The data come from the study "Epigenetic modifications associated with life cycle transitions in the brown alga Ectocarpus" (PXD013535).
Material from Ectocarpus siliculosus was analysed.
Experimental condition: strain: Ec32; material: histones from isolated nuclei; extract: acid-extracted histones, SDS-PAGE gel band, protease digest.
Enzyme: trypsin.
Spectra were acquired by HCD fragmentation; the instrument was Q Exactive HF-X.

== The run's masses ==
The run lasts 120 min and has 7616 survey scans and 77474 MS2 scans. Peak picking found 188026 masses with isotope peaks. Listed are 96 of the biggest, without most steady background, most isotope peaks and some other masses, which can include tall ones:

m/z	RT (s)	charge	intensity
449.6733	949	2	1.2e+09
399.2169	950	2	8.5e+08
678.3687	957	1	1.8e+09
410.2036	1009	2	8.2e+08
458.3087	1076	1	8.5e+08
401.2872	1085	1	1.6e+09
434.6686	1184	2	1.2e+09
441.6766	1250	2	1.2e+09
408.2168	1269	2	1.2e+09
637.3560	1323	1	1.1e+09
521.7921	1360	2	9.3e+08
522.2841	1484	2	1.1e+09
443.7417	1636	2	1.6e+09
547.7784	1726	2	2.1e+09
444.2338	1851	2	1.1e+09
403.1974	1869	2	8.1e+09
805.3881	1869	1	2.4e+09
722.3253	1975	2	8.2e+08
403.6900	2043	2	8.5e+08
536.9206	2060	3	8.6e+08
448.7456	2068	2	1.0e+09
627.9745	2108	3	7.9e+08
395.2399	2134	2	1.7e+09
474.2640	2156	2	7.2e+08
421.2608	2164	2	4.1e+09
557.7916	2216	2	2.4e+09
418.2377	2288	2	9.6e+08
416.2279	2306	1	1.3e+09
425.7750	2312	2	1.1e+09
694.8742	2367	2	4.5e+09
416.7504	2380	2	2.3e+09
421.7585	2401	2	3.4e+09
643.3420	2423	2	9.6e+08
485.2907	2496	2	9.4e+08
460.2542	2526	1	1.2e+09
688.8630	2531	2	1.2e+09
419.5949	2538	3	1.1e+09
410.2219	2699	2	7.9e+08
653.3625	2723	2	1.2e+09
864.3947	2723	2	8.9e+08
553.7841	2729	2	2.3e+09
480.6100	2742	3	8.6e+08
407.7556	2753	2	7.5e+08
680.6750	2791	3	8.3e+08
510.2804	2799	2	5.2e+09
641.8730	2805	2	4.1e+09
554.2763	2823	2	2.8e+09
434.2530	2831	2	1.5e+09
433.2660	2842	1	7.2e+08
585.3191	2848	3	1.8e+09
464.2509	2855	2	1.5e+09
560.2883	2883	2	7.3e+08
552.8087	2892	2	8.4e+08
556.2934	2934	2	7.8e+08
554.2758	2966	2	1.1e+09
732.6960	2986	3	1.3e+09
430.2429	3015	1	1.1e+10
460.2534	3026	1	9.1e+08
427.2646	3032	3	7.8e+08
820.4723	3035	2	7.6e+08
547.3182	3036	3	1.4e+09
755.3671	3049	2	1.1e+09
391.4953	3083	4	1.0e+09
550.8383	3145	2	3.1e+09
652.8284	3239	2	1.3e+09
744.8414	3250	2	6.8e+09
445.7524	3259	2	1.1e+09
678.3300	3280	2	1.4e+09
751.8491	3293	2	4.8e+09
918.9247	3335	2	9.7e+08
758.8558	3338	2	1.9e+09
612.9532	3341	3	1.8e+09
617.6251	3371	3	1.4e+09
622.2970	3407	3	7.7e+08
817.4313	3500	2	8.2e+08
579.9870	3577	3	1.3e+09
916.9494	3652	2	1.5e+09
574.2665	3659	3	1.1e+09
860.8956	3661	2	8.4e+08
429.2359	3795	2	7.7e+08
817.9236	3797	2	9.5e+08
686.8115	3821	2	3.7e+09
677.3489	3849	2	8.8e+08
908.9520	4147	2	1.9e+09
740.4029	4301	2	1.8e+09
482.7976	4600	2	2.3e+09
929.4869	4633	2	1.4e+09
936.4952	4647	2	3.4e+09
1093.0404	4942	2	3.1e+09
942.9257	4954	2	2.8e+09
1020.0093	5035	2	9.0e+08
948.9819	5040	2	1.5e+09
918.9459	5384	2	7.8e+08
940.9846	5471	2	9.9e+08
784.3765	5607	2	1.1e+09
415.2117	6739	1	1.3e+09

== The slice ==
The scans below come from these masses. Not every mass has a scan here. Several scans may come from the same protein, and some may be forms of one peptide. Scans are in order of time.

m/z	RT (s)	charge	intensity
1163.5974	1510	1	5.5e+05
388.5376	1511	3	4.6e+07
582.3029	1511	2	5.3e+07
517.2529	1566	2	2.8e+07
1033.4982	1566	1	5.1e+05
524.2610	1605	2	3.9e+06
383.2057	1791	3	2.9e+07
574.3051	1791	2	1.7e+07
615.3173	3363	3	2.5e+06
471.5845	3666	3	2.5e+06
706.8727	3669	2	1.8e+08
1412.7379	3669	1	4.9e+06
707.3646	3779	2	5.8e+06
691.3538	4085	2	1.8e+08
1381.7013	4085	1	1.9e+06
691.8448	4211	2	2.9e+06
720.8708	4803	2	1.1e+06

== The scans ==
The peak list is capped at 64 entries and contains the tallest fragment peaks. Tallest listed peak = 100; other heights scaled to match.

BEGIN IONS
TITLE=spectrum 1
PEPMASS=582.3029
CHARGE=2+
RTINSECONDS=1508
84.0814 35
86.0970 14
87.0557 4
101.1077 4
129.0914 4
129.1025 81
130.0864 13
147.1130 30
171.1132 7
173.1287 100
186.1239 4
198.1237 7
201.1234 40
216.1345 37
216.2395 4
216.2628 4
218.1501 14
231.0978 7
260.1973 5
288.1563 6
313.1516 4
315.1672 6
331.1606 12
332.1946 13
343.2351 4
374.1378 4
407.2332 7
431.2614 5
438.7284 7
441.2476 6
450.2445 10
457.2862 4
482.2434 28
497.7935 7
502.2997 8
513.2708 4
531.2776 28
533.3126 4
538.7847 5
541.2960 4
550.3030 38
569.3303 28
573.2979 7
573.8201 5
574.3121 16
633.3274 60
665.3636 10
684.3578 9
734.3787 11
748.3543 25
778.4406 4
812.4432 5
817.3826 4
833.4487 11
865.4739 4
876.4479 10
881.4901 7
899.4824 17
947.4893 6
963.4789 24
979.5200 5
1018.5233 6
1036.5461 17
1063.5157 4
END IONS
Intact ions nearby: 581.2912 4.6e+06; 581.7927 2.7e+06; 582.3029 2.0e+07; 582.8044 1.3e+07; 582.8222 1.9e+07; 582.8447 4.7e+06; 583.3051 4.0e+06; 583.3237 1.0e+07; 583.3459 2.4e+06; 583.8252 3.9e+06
Proposed peptide: SLSKDPEM[+15.9949]LK (firm, 99%)
Source protein: NAD(P)-binding domain-containing protein (Esi_0120_0054, D7FIH3)
Annotation: y1 = 147.1130, y2 = 260.1973, y3 = 407.2332, y5 = 633.3274, y6 = 748.3543, y7 = 876.4479, y7^2 = 438.7284, y8 = 963.4789, y8^2 = 482.2434, y9^2 = 538.7847, b2 = 201.1234, b3 = 288.1563, b5 = 531.2776, y1-H2O = 129.1025, y1-NH3 = 130.0864, y3-CH4SO = 343.2351, y5-CH4SO = 569.3303, y6-CH4SO = 684.3578, y8-CH4SO = 899.4824, y8-CH4SO^2 = 450.2445, b5-H2O = 513.2708, a2 = 173.1287, p-CH4SO^2 = 550.3030, p-H2O^2 = 573.2979, int(SK-H2O) = 198.1237, int(SK) = 216.1345, int(SKD-H2O) = 313.1516, int(SKD) = 331.1606, int(PEM[+15.9949]) = 374.1378, immonium K-NH3 = 84.0814, immonium L/I = 86.0970, immonium K = 101.1077
Further peaks fit a co-eluting peptide: KGNSLYAVNAK/2 at m/z 582.82, with b2 = 186.1239, y2 = 218.1501, y3 = 332.1946, y4 = 431.2614, y5 = 502.2997, y6 = 665.3636, b7 = 734.3787, y7 = 778.4406, b8 = 833.4487, y8 = 865.4739, b9 = 947.4893, y9 = 979.5200, y10 = 1036.5461

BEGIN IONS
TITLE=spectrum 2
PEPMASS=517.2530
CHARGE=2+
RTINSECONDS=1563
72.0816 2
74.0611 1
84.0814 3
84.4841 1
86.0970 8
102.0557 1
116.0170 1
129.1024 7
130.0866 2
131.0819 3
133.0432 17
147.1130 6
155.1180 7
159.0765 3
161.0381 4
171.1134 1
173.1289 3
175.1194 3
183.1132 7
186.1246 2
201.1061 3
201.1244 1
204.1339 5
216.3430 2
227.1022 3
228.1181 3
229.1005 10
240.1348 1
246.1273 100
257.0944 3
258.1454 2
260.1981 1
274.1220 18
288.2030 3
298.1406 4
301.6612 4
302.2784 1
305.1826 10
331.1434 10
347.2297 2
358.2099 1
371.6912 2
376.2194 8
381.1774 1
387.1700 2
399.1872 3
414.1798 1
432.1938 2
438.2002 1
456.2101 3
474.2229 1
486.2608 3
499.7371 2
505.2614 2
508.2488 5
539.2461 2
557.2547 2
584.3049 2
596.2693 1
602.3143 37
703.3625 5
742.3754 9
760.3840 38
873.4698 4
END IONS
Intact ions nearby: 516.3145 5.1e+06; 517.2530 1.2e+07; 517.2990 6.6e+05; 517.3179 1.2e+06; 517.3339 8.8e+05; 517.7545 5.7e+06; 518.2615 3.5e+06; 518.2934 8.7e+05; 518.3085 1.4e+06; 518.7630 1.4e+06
Proposed peptide: C[+57.0215]LGTPEATGK (firm, 99%)
Source protein: NAD(P)-binding domain-containing protein (Esi_0120_0054, D7FIH3)
Annotation: y1 = 147.1130, y2 = 204.1339, y3 = 305.1826, y4 = 376.2194, y5 = 505.2614, y6 = 602.3143, y6^2 = 301.6612, y7 = 703.3625, y8 = 760.3840, y9 = 873.4698, b2 = 274.1220, b3 = 331.1434, b4 = 432.1938, y1-H2O = 129.1024, y1-NH3 = 130.0866, y2-H2O = 186.1246, y4-H2O = 358.2099, y6-H2O = 584.3049, y8-H2O = 742.3754, y8-H2O^2 = 371.6912, b4-H2O = 414.1798, a1 = 133.0432, a2 = 246.1273, p-H2O^2 = 508.2488, int(GT-CO) = 131.0819, int(GT) = 159.0765, int(LG) = 171.1134, int(PE) = 227.1022, int(PEA) = 298.1406, int(TPEA) = 399.1872, int(PEATG) = 456.2101, immonium T = 74.0611, immonium K-NH3 = 84.0814, immonium L/I = 86.0970, immonium E = 102.0557

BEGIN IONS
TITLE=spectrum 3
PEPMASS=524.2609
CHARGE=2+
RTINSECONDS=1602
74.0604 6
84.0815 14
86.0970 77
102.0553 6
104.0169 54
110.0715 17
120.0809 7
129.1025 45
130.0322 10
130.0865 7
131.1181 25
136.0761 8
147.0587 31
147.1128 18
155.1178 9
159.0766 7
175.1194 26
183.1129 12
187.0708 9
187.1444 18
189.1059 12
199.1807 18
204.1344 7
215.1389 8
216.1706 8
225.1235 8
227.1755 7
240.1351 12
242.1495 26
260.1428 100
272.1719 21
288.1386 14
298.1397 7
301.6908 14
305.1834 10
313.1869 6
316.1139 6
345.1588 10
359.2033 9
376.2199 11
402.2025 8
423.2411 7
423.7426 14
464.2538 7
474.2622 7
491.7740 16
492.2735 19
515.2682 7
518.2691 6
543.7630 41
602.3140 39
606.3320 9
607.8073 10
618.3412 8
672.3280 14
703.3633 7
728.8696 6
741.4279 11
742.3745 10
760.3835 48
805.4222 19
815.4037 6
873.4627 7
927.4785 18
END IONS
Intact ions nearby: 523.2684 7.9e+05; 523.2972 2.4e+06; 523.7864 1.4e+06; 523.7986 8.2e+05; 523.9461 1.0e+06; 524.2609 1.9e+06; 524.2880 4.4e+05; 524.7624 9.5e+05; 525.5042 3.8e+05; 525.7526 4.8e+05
Compared with scan 2, this peptide measures about 14.02 Da heavier. Recurring here: that scan's y1, y2, y3, y4, y6, y7, y8 and y9. Moved by the same mass: that scan's b2 to 288.1386, b3 to 345.1588.
Proposed peptide: C[+71.0371]LGTPEATGK (good, 90%)
Source protein: NAD(P)-binding domain-containing protein (Esi_0120_0054, D7FIH3)
Annotation: y1 = 147.1128, y2 = 204.1344, y3 = 305.1834, y4 = 376.2199, y6 = 602.3140, y7 = 703.3633, y8 = 760.3835, y9 = 873.4627, b2 = 288.1386, b3 = 345.1588, y1-H2O = 129.1025, y1-NH3 = 130.0865, y8-H2O = 742.3745, a1 = 147.0587, a2 = 260.1428, int(PEA) = 298.1397, immonium T = 74.0604, immonium K-NH3 = 84.0815, immonium L/I = 86.0970, immonium E = 102.0553

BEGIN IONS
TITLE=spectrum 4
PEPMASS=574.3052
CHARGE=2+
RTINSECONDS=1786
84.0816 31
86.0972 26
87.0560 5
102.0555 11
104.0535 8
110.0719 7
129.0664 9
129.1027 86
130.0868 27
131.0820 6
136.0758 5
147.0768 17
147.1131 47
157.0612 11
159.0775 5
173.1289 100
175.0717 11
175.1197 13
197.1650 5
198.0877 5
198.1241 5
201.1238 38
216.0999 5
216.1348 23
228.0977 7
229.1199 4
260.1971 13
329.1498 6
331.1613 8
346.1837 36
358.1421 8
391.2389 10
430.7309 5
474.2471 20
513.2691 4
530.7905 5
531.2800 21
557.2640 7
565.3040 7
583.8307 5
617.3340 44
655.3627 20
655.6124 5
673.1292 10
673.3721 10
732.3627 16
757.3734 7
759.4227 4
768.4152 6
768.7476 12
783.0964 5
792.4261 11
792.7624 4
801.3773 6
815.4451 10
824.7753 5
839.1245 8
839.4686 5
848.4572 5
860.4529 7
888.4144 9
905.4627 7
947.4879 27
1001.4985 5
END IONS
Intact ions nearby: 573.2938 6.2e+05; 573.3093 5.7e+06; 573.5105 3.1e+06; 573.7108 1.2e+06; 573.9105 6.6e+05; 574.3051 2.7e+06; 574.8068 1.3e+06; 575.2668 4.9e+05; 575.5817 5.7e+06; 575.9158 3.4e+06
Compared with scan 1, the neutral mass is about 16.00 Da lighter. The peaks in common include that scan's b2, b5, y1 and y2. Moved by the same mass, divided by the ion's charge: scan 1's y3 to 391.2389, y5 to 617.3340, y6 to 732.3627, y7 to 860.4529, y7^2 to 430.7309.
Proposed peptide: SLSKDPEMLK (firm, 99%)
Source protein: NAD(P)-binding domain-containing protein (Esi_0120_0054, D7FIH3)
Annotation: y1 = 147.1131, y2 = 260.1971, y3 = 391.2389, y5 = 617.3340, y6 = 732.3627, y7 = 860.4529, y7^2 = 430.7309, y8 = 947.4879, y8^2 = 474.2471, y9^2 = 530.7905, b2 = 201.1238, b5 = 531.2800, b7 = 757.3734, b8 = 888.4144, b9 = 1001.4985, y1-H2O = 129.1027, y1-NH3 = 130.0868, b5-H2O = 513.2691, a2 = 173.1289, p-H2O^2 = 565.3040, int(SK-H2O) = 198.1241, int(SK) = 216.1348, int(SKD) = 331.1613, int(PEM) = 358.1421, immonium K-NH3 = 84.0816, immonium L/I = 86.0972, immonium E = 102.0555, immonium M = 104.0535

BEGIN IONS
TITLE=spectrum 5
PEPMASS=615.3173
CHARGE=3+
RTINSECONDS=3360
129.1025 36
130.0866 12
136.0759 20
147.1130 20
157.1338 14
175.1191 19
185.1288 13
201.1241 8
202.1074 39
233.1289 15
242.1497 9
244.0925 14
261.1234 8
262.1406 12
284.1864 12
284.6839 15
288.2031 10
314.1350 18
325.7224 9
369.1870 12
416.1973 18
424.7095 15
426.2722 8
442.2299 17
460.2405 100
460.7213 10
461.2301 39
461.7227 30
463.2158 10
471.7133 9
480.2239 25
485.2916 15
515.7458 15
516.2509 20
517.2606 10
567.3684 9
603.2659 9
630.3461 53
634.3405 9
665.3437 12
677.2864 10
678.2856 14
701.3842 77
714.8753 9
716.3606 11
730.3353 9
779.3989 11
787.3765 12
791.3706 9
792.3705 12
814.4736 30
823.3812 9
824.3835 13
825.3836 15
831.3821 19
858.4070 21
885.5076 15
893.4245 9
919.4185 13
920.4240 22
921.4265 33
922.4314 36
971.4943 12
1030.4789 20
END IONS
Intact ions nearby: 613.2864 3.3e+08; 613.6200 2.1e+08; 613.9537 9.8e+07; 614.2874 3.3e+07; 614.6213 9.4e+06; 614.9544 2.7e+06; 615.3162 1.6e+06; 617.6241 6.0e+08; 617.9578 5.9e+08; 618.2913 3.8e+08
Proposed peptide: TN[+0.9840]SKGNIDQALAGLPTDK (fair, 70%); alternatively TNSKGN[+0.9840]IDQALAGLPTDK (speculative, 30%)
Source protein: NAD(P)-binding domain-containing protein (Esi_0120_0054, D7FIH3)
Annotation (best match): y1 = 147.1130, y2 = 262.1406, y4 = 460.2405, y6 = 630.3461, y7 = 701.3842, y8 = 814.4736, y9 = 885.5076, b6 = 603.2659, b7 = 716.3606, b8 = 831.3821, b8^2 = 416.1973, b9^2 = 480.2239, b10 = 1030.4789, b10^2 = 515.7458, y1-H2O = 129.1025, y1-NH3 = 130.0866, y4-H2O = 442.2299, b9-NH3^2 = 471.7133, int(LAG) = 242.1497, int(PTD) = 314.1350

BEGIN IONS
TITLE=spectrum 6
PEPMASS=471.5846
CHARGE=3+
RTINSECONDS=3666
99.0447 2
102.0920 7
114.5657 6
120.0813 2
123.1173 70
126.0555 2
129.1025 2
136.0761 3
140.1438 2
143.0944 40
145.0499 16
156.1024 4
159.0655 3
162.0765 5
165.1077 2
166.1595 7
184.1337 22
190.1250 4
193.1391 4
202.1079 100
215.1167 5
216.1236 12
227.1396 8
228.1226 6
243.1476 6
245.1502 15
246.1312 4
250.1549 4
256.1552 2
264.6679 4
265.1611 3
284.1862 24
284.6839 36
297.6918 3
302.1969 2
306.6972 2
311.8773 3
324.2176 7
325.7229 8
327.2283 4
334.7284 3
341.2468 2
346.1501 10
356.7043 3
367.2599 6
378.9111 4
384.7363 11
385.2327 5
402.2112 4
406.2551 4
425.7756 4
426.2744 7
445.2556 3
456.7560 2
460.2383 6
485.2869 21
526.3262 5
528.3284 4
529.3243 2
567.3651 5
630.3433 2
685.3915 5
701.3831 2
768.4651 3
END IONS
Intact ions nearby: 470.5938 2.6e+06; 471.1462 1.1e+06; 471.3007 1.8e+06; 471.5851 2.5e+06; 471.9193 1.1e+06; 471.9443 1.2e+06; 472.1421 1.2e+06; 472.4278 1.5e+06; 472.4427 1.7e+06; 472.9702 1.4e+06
Proposed peptide: GNIDQALAGLPTDK (tentative, 60%)
Source protein: NAD(P)-binding domain-containing protein (Esi_0120_0054, D7FIH3), if the peptide is right
Annotation: y4 = 460.2383, y6 = 630.3433, y7 = 701.3831, y1-H2O = 129.1025

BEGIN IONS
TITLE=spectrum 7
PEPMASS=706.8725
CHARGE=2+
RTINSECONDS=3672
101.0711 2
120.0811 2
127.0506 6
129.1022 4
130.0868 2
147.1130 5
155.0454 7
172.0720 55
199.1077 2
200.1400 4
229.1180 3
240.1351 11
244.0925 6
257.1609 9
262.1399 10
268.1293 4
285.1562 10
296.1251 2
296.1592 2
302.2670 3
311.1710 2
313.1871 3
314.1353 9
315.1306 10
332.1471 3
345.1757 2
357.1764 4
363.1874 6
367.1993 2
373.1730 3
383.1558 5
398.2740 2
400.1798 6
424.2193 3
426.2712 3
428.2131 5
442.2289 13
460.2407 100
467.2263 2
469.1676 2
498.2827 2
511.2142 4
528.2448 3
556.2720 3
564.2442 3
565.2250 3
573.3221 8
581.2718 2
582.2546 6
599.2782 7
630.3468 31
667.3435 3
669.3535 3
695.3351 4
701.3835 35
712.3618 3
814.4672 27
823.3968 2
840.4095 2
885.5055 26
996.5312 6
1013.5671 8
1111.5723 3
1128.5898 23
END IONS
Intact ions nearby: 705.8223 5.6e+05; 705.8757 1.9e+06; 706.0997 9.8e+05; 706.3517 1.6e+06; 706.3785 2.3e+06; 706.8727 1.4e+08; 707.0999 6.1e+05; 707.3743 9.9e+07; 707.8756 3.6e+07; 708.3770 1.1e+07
Proposed peptide: GNIDQALAGLPTDK (firm, 99%)
Source protein: NAD(P)-binding domain-containing protein (Esi_0120_0054, D7FIH3)
Annotation: y1 = 147.1130, y2 = 262.1399, y3 = 363.1874, y4 = 460.2407, y5 = 573.3221, y6 = 630.3468, y7 = 701.3835, y8 = 814.4672, y9 = 885.5055, y10 = 1013.5671, y11 = 1128.5898, b2 = 172.0720, b3 = 285.1562, b4 = 400.1798, b5 = 528.2448, b6 = 599.2782, b7 = 712.3618, y1-H2O = 129.1022, y1-NH3 = 130.0868, y3-H2O = 345.1757, y4-H2O = 442.2289, y10-NH3 = 996.5312, y10-H2O^2 = 498.2827, y11-NH3 = 1111.5723, y13-H2O^2 = 669.3535, b2-NH3 = 155.0454, b3-NH3 = 268.1293, b4-NH3 = 383.1558, b5-NH3 = 511.2142, b6-H2O = 581.2718, b6-NH3 = 582.2546, b7-NH3 = 695.3351, b9-NH3 = 823.3968, a3 = 257.1609, int(PT) = 199.1077, int(ID) = 229.1180, int(DQ) = 244.0925, int(PTD-H2O) = 296.1251, int(QAL) = 313.1871, int(PTD) = 314.1353, int(DQA) = 315.1306, int(IDQ) = 357.1764, int(IDQA) = 428.2131, immonium Q = 101.0711

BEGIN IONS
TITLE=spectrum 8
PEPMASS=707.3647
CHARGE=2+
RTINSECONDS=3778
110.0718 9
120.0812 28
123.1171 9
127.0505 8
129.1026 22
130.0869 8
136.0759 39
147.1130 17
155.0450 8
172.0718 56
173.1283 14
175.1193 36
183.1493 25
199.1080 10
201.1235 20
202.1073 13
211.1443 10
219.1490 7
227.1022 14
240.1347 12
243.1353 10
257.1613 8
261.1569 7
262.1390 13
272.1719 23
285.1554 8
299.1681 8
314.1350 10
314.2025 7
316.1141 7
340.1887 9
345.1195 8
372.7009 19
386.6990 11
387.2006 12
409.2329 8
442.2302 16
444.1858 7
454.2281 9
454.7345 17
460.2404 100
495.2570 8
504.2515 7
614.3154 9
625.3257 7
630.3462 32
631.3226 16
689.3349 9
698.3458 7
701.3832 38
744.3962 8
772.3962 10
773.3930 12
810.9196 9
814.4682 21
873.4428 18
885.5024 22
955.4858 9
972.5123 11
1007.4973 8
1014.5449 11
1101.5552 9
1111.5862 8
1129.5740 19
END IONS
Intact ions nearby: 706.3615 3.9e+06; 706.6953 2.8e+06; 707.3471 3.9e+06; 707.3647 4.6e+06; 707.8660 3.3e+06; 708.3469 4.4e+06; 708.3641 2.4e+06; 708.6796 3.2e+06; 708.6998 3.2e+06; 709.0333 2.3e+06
Compared with scan 7, this peptide measures about 0.98 Da heavier. Recurring here: that scan's b3, y1, y2, y4, y6, y7, y8 and y9. Moved by the same mass: that scan's y10 to 1014.5449, y11 to 1129.5740.
Proposed peptide: GNIDQ[+0.9840]ALAGLPTDK (firm, 99%)
Source protein: NAD(P)-binding domain-containing protein (Esi_0120_0054, D7FIH3)
Annotation: y1 = 147.1130, y2 = 262.1390, y4 = 460.2404, y6 = 630.3462, y7 = 701.3832, y8 = 814.4682, y9 = 885.5024, y10 = 1014.5449, y11 = 1129.5740, b2 = 172.0718, b3 = 285.1554, y1-H2O = 129.1026, y1-NH3 = 130.0869, y4-H2O = 442.2302, b2-NH3 = 155.0450, a3 = 257.1613, int(PTD) = 314.1350, int(DQ[+0.9840]A) = 316.1141

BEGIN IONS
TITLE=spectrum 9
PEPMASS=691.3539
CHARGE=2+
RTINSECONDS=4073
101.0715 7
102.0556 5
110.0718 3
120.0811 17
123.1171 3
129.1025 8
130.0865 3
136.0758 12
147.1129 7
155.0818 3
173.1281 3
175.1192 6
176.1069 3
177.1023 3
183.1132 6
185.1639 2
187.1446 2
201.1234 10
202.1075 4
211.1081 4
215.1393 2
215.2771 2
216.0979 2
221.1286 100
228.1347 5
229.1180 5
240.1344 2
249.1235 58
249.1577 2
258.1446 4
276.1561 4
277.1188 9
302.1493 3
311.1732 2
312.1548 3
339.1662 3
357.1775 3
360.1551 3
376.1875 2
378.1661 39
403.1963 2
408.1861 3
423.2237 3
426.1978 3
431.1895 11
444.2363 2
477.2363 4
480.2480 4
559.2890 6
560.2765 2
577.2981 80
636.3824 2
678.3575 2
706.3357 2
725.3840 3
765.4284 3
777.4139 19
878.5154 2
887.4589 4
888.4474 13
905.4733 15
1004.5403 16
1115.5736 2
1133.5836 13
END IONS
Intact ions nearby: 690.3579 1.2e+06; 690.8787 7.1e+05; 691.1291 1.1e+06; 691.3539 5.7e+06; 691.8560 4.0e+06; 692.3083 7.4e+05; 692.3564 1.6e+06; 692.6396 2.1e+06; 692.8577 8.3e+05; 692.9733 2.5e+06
Proposed peptide: TFEVQSLPGFEK (firm, 99%)
Source protein: NAD(P)-binding domain-containing protein (Esi_0120_0054, D7FIH3)
Annotation: y1 = 147.1129, y2 = 276.1561, y3 = 423.2237, y4 = 480.2480, y5 = 577.2981, y7 = 777.4139, y8 = 905.4733, y9 = 1004.5403, y10 = 1133.5836, b2 = 249.1235, b3 = 378.1661, b4 = 477.2363, y1-H2O = 129.1025, y1-NH3 = 130.0865, y2-H2O = 258.1446, y5-H2O = 559.2890, y5-NH3 = 560.2765, y8-H2O = 887.4589, y8-NH3 = 888.4474, y8-H2O^2 = 444.2363, y10-H2O = 1115.5736, b3-H2O = 360.1551, a2 = 221.1286, int(PG) = 155.0818, int(SL-CO) = 173.1281, int(SL-H2O) = 183.1132, int(SL) = 201.1234, int(EV-H2O) = 211.1081, int(QS) = 216.0979, int(VQ) = 228.1347, int(EV) = 229.1180, int(FE) = 277.1188, int(PGF) = 302.1493, int(EVQ-H2O) = 339.1662, int(EVQ) = 357.1775, int(FEV) = 376.1875, int(PGFE) = 431.1895, immonium Q = 101.0715, immonium E = 102.0556, immonium F = 120.0811

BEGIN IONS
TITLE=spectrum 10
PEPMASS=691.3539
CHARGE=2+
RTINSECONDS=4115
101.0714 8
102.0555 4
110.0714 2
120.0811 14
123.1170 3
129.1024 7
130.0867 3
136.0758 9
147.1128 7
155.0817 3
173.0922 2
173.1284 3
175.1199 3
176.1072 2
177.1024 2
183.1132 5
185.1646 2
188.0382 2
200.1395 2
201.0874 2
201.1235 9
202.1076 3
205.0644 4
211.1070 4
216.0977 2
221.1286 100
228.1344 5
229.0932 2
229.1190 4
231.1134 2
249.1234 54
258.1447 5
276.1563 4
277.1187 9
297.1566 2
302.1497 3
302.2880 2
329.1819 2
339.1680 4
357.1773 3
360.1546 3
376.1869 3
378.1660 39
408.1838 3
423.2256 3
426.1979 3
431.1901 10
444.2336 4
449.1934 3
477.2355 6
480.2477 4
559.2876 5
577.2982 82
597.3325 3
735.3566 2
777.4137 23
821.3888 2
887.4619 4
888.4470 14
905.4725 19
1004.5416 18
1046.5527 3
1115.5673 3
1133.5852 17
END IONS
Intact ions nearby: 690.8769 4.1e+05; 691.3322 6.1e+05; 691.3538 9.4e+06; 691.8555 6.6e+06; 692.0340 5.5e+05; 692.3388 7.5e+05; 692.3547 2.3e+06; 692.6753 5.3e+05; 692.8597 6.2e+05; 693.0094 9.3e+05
Same precursor as scan 9. The peaks in common include that scan's y2, y3, y4, y5, y7, y8, y9 and y10.
Proposed peptide: TFEVQSLPGFEK (firm, 99%)
Source protein: NAD(P)-binding domain-containing protein (Esi_0120_0054, D7FIH3)
Annotation: y1 = 147.1128, y2 = 276.1563, y3 = 423.2256, y4 = 480.2477, y5 = 577.2982, y7 = 777.4137, y8 = 905.4725, y9 = 1004.5416, y10 = 1133.5852, b2 = 249.1234, b3 = 378.1660, b4 = 477.2355, y1-H2O = 129.1024, y1-NH3 = 130.0867, y2-H2O = 258.1447, y5-H2O = 559.2876, y8-H2O = 887.4619, y8-NH3 = 888.4470, y8-H2O^2 = 444.2336, y10-H2O = 1115.5673, b2-H2O = 231.1134, b3-H2O = 360.1546, a2 = 221.1286, int(PG) = 155.0817, int(SL-CO) = 173.1284, int(SL-H2O) = 183.1132, int(VQ-CO) = 200.1395, int(SL) = 201.1235, int(EV-H2O) = 211.1070, int(QS) = 216.0977, int(VQ) = 228.1344, int(EV) = 229.1190, int(FE) = 277.1187, int(PGF) = 302.1497, int(QSL) = 329.1819, int(EVQ-H2O) = 339.1680, int(EVQ) = 357.1773, int(FEV) = 376.1869, int(PGFE) = 431.1901, immonium Q = 101.0714, immonium E = 102.0555, immonium F = 120.0811

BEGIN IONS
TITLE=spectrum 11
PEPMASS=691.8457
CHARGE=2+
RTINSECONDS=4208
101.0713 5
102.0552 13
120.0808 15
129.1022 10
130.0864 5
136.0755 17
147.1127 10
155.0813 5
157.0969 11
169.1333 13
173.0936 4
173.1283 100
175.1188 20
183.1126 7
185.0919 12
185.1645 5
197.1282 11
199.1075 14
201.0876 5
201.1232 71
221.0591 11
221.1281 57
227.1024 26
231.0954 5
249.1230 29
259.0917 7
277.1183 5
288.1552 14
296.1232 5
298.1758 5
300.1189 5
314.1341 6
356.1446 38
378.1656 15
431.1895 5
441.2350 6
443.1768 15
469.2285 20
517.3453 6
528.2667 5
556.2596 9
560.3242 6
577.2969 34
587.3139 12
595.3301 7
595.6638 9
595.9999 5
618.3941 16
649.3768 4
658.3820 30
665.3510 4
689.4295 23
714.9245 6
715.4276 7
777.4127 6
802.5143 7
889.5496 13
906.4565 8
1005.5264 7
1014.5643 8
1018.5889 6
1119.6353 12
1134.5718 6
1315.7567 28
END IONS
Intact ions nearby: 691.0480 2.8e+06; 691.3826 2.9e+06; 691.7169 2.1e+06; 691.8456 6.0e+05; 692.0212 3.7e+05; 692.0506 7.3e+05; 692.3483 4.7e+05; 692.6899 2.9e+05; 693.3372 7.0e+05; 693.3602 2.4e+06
Relative to scan 9, the neutral mass is about 0.98 Da heavier. Recurring here: that scan's b2, b3, y1, y5 and y7. Moved by the same mass: scan 9's y8 to 906.4565, y9 to 1005.5264, y10 to 1134.5718.
Proposed peptide: TFEVQ[+0.9840]SLPGFEK (firm, 99%)
Source protein: NAD(P)-binding domain-containing protein (Esi_0120_0054, D7FIH3)
Annotation: y1 = 147.1127, y5 = 577.2969, y7 = 777.4127, y8 = 906.4565, y9 = 1005.5264, y10 = 1134.5718, b2 = 249.1230, b3 = 378.1656, y1-H2O = 129.1022, y1-NH3 = 130.0864, a2 = 221.1281, int(SLP) = 298.1758, int(PGFE) = 431.1895, immonium E = 102.0552, immonium F = 120.0808

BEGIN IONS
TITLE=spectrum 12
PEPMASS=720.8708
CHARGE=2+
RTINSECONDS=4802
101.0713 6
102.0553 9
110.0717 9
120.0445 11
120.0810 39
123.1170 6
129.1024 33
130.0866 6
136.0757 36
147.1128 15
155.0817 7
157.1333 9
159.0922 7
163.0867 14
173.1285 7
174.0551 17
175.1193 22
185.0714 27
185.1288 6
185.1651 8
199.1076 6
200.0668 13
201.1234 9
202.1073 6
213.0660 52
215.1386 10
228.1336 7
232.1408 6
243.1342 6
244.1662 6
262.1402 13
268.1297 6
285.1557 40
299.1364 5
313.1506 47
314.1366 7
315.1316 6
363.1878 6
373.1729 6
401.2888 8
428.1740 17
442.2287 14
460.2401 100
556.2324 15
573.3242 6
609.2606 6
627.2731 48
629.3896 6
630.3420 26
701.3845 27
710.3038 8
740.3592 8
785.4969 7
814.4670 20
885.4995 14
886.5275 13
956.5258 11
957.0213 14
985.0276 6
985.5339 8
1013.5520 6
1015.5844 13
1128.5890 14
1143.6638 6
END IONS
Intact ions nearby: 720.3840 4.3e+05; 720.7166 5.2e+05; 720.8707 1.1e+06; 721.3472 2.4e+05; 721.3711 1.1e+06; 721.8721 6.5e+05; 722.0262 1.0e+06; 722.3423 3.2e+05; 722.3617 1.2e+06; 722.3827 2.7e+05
Compared with scan 7, the neutral mass is about 28.00 Da heavier. Recurring here: scan 7's y3, y4, y5, y6, y7, y8, y9 and y11. Moved by the same mass: scan 7's b2 to 200.0668, b3 to 313.1506, b4 to 428.1740, b5 to 556.2324, b6 to 627.2731.
Proposed peptide: [+27.9949]-GNIDQALAGLPTDK (good, 90%)
Source protein: NAD(P)-binding domain-containing protein (Esi_0120_0054, D7FIH3)
Annotation: y1 = 147.1128, y2 = 262.1402, y3 = 363.1878, y4 = 460.2401, y5 = 573.3242, y6 = 630.3420, y7 = 701.3845, y8 = 814.4670, y9 = 885.4995, y11 = 1128.5890, b2 = 200.0668, b3 = 313.1506, b4 = 428.1740, b5 = 556.2324, b6 = 627.2731, b7 = 740.3592, y1-H2O = 129.1024, y1-NH3 = 130.0866, y4-H2O = 442.2287, b6-H2O = 609.2606, a3 = 285.1557, int(AL-CO) = 157.1333, int(AL) = 185.1288, int(PT) = 199.1076, int(NI) = 228.1336, int(PTD) = 314.1366, int(DQA) = 315.1316, immonium Q = 101.0713

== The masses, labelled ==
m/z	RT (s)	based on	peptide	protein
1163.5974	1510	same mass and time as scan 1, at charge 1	SLSKDPEM[+15.9949]LK	NAD(P)-binding domain-containing protein (D7FIH3)
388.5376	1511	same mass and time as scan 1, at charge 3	SLSKDPEM[+15.9949]LK	NAD(P)-binding domain-containing protein (D7FIH3)
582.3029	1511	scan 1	SLSKDPEM[+15.9949]LK	NAD(P)-binding domain-containing protein (D7FIH3)
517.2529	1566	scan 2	C[+57.0215]LGTPEATGK	NAD(P)-binding domain-containing protein (D7FIH3)
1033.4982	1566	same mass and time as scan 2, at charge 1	C[+57.0215]LGTPEATGK	NAD(P)-binding domain-containing protein (D7FIH3)
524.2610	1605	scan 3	C[+71.0371]LGTPEATGK	NAD(P)-binding domain-containing protein (D7FIH3)
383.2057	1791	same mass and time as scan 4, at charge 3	SLSKDPEMLK	NAD(P)-binding domain-containing protein (D7FIH3)
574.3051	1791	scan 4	SLSKDPEMLK	NAD(P)-binding domain-containing protein (D7FIH3)
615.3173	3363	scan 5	TN[+0.9840]SKGNIDQALAGLPTDK (site uncertain)	NAD(P)-binding domain-containing protein (D7FIH3)
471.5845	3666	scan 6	GNIDQALAGLPTDK (uncertain)	NAD(P)-binding domain-containing protein (D7FIH3), if the peptide is right
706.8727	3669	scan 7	GNIDQALAGLPTDK	NAD(P)-binding domain-containing protein (D7FIH3)
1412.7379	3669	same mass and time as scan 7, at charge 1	GNIDQALAGLPTDK	NAD(P)-binding domain-containing protein (D7FIH3)
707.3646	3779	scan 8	GNIDQ[+0.9840]ALAGLPTDK	NAD(P)-binding domain-containing protein (D7FIH3)
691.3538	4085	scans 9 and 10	TFEVQSLPGFEK	NAD(P)-binding domain-containing protein (D7FIH3)
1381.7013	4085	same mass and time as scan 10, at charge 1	TFEVQSLPGFEK	NAD(P)-binding domain-containing protein (D7FIH3)
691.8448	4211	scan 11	TFEVQ[+0.9840]SLPGFEK	NAD(P)-binding domain-containing protein (D7FIH3)
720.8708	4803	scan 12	[+27.9949]-GNIDQALAGLPTDK	NAD(P)-binding domain-containing protein (D7FIH3)

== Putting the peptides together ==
- Scans 1, 2, 3, 4, 5, 7, 8, 9, 10, 11 and 12: 5 peptides of NAD(P)-binding domain-containing protein (Esi_0120_0054, D7FIH3). These scans cover residues 844-865 and 872-899 of its 928 residues. Scan 6 may belong here too.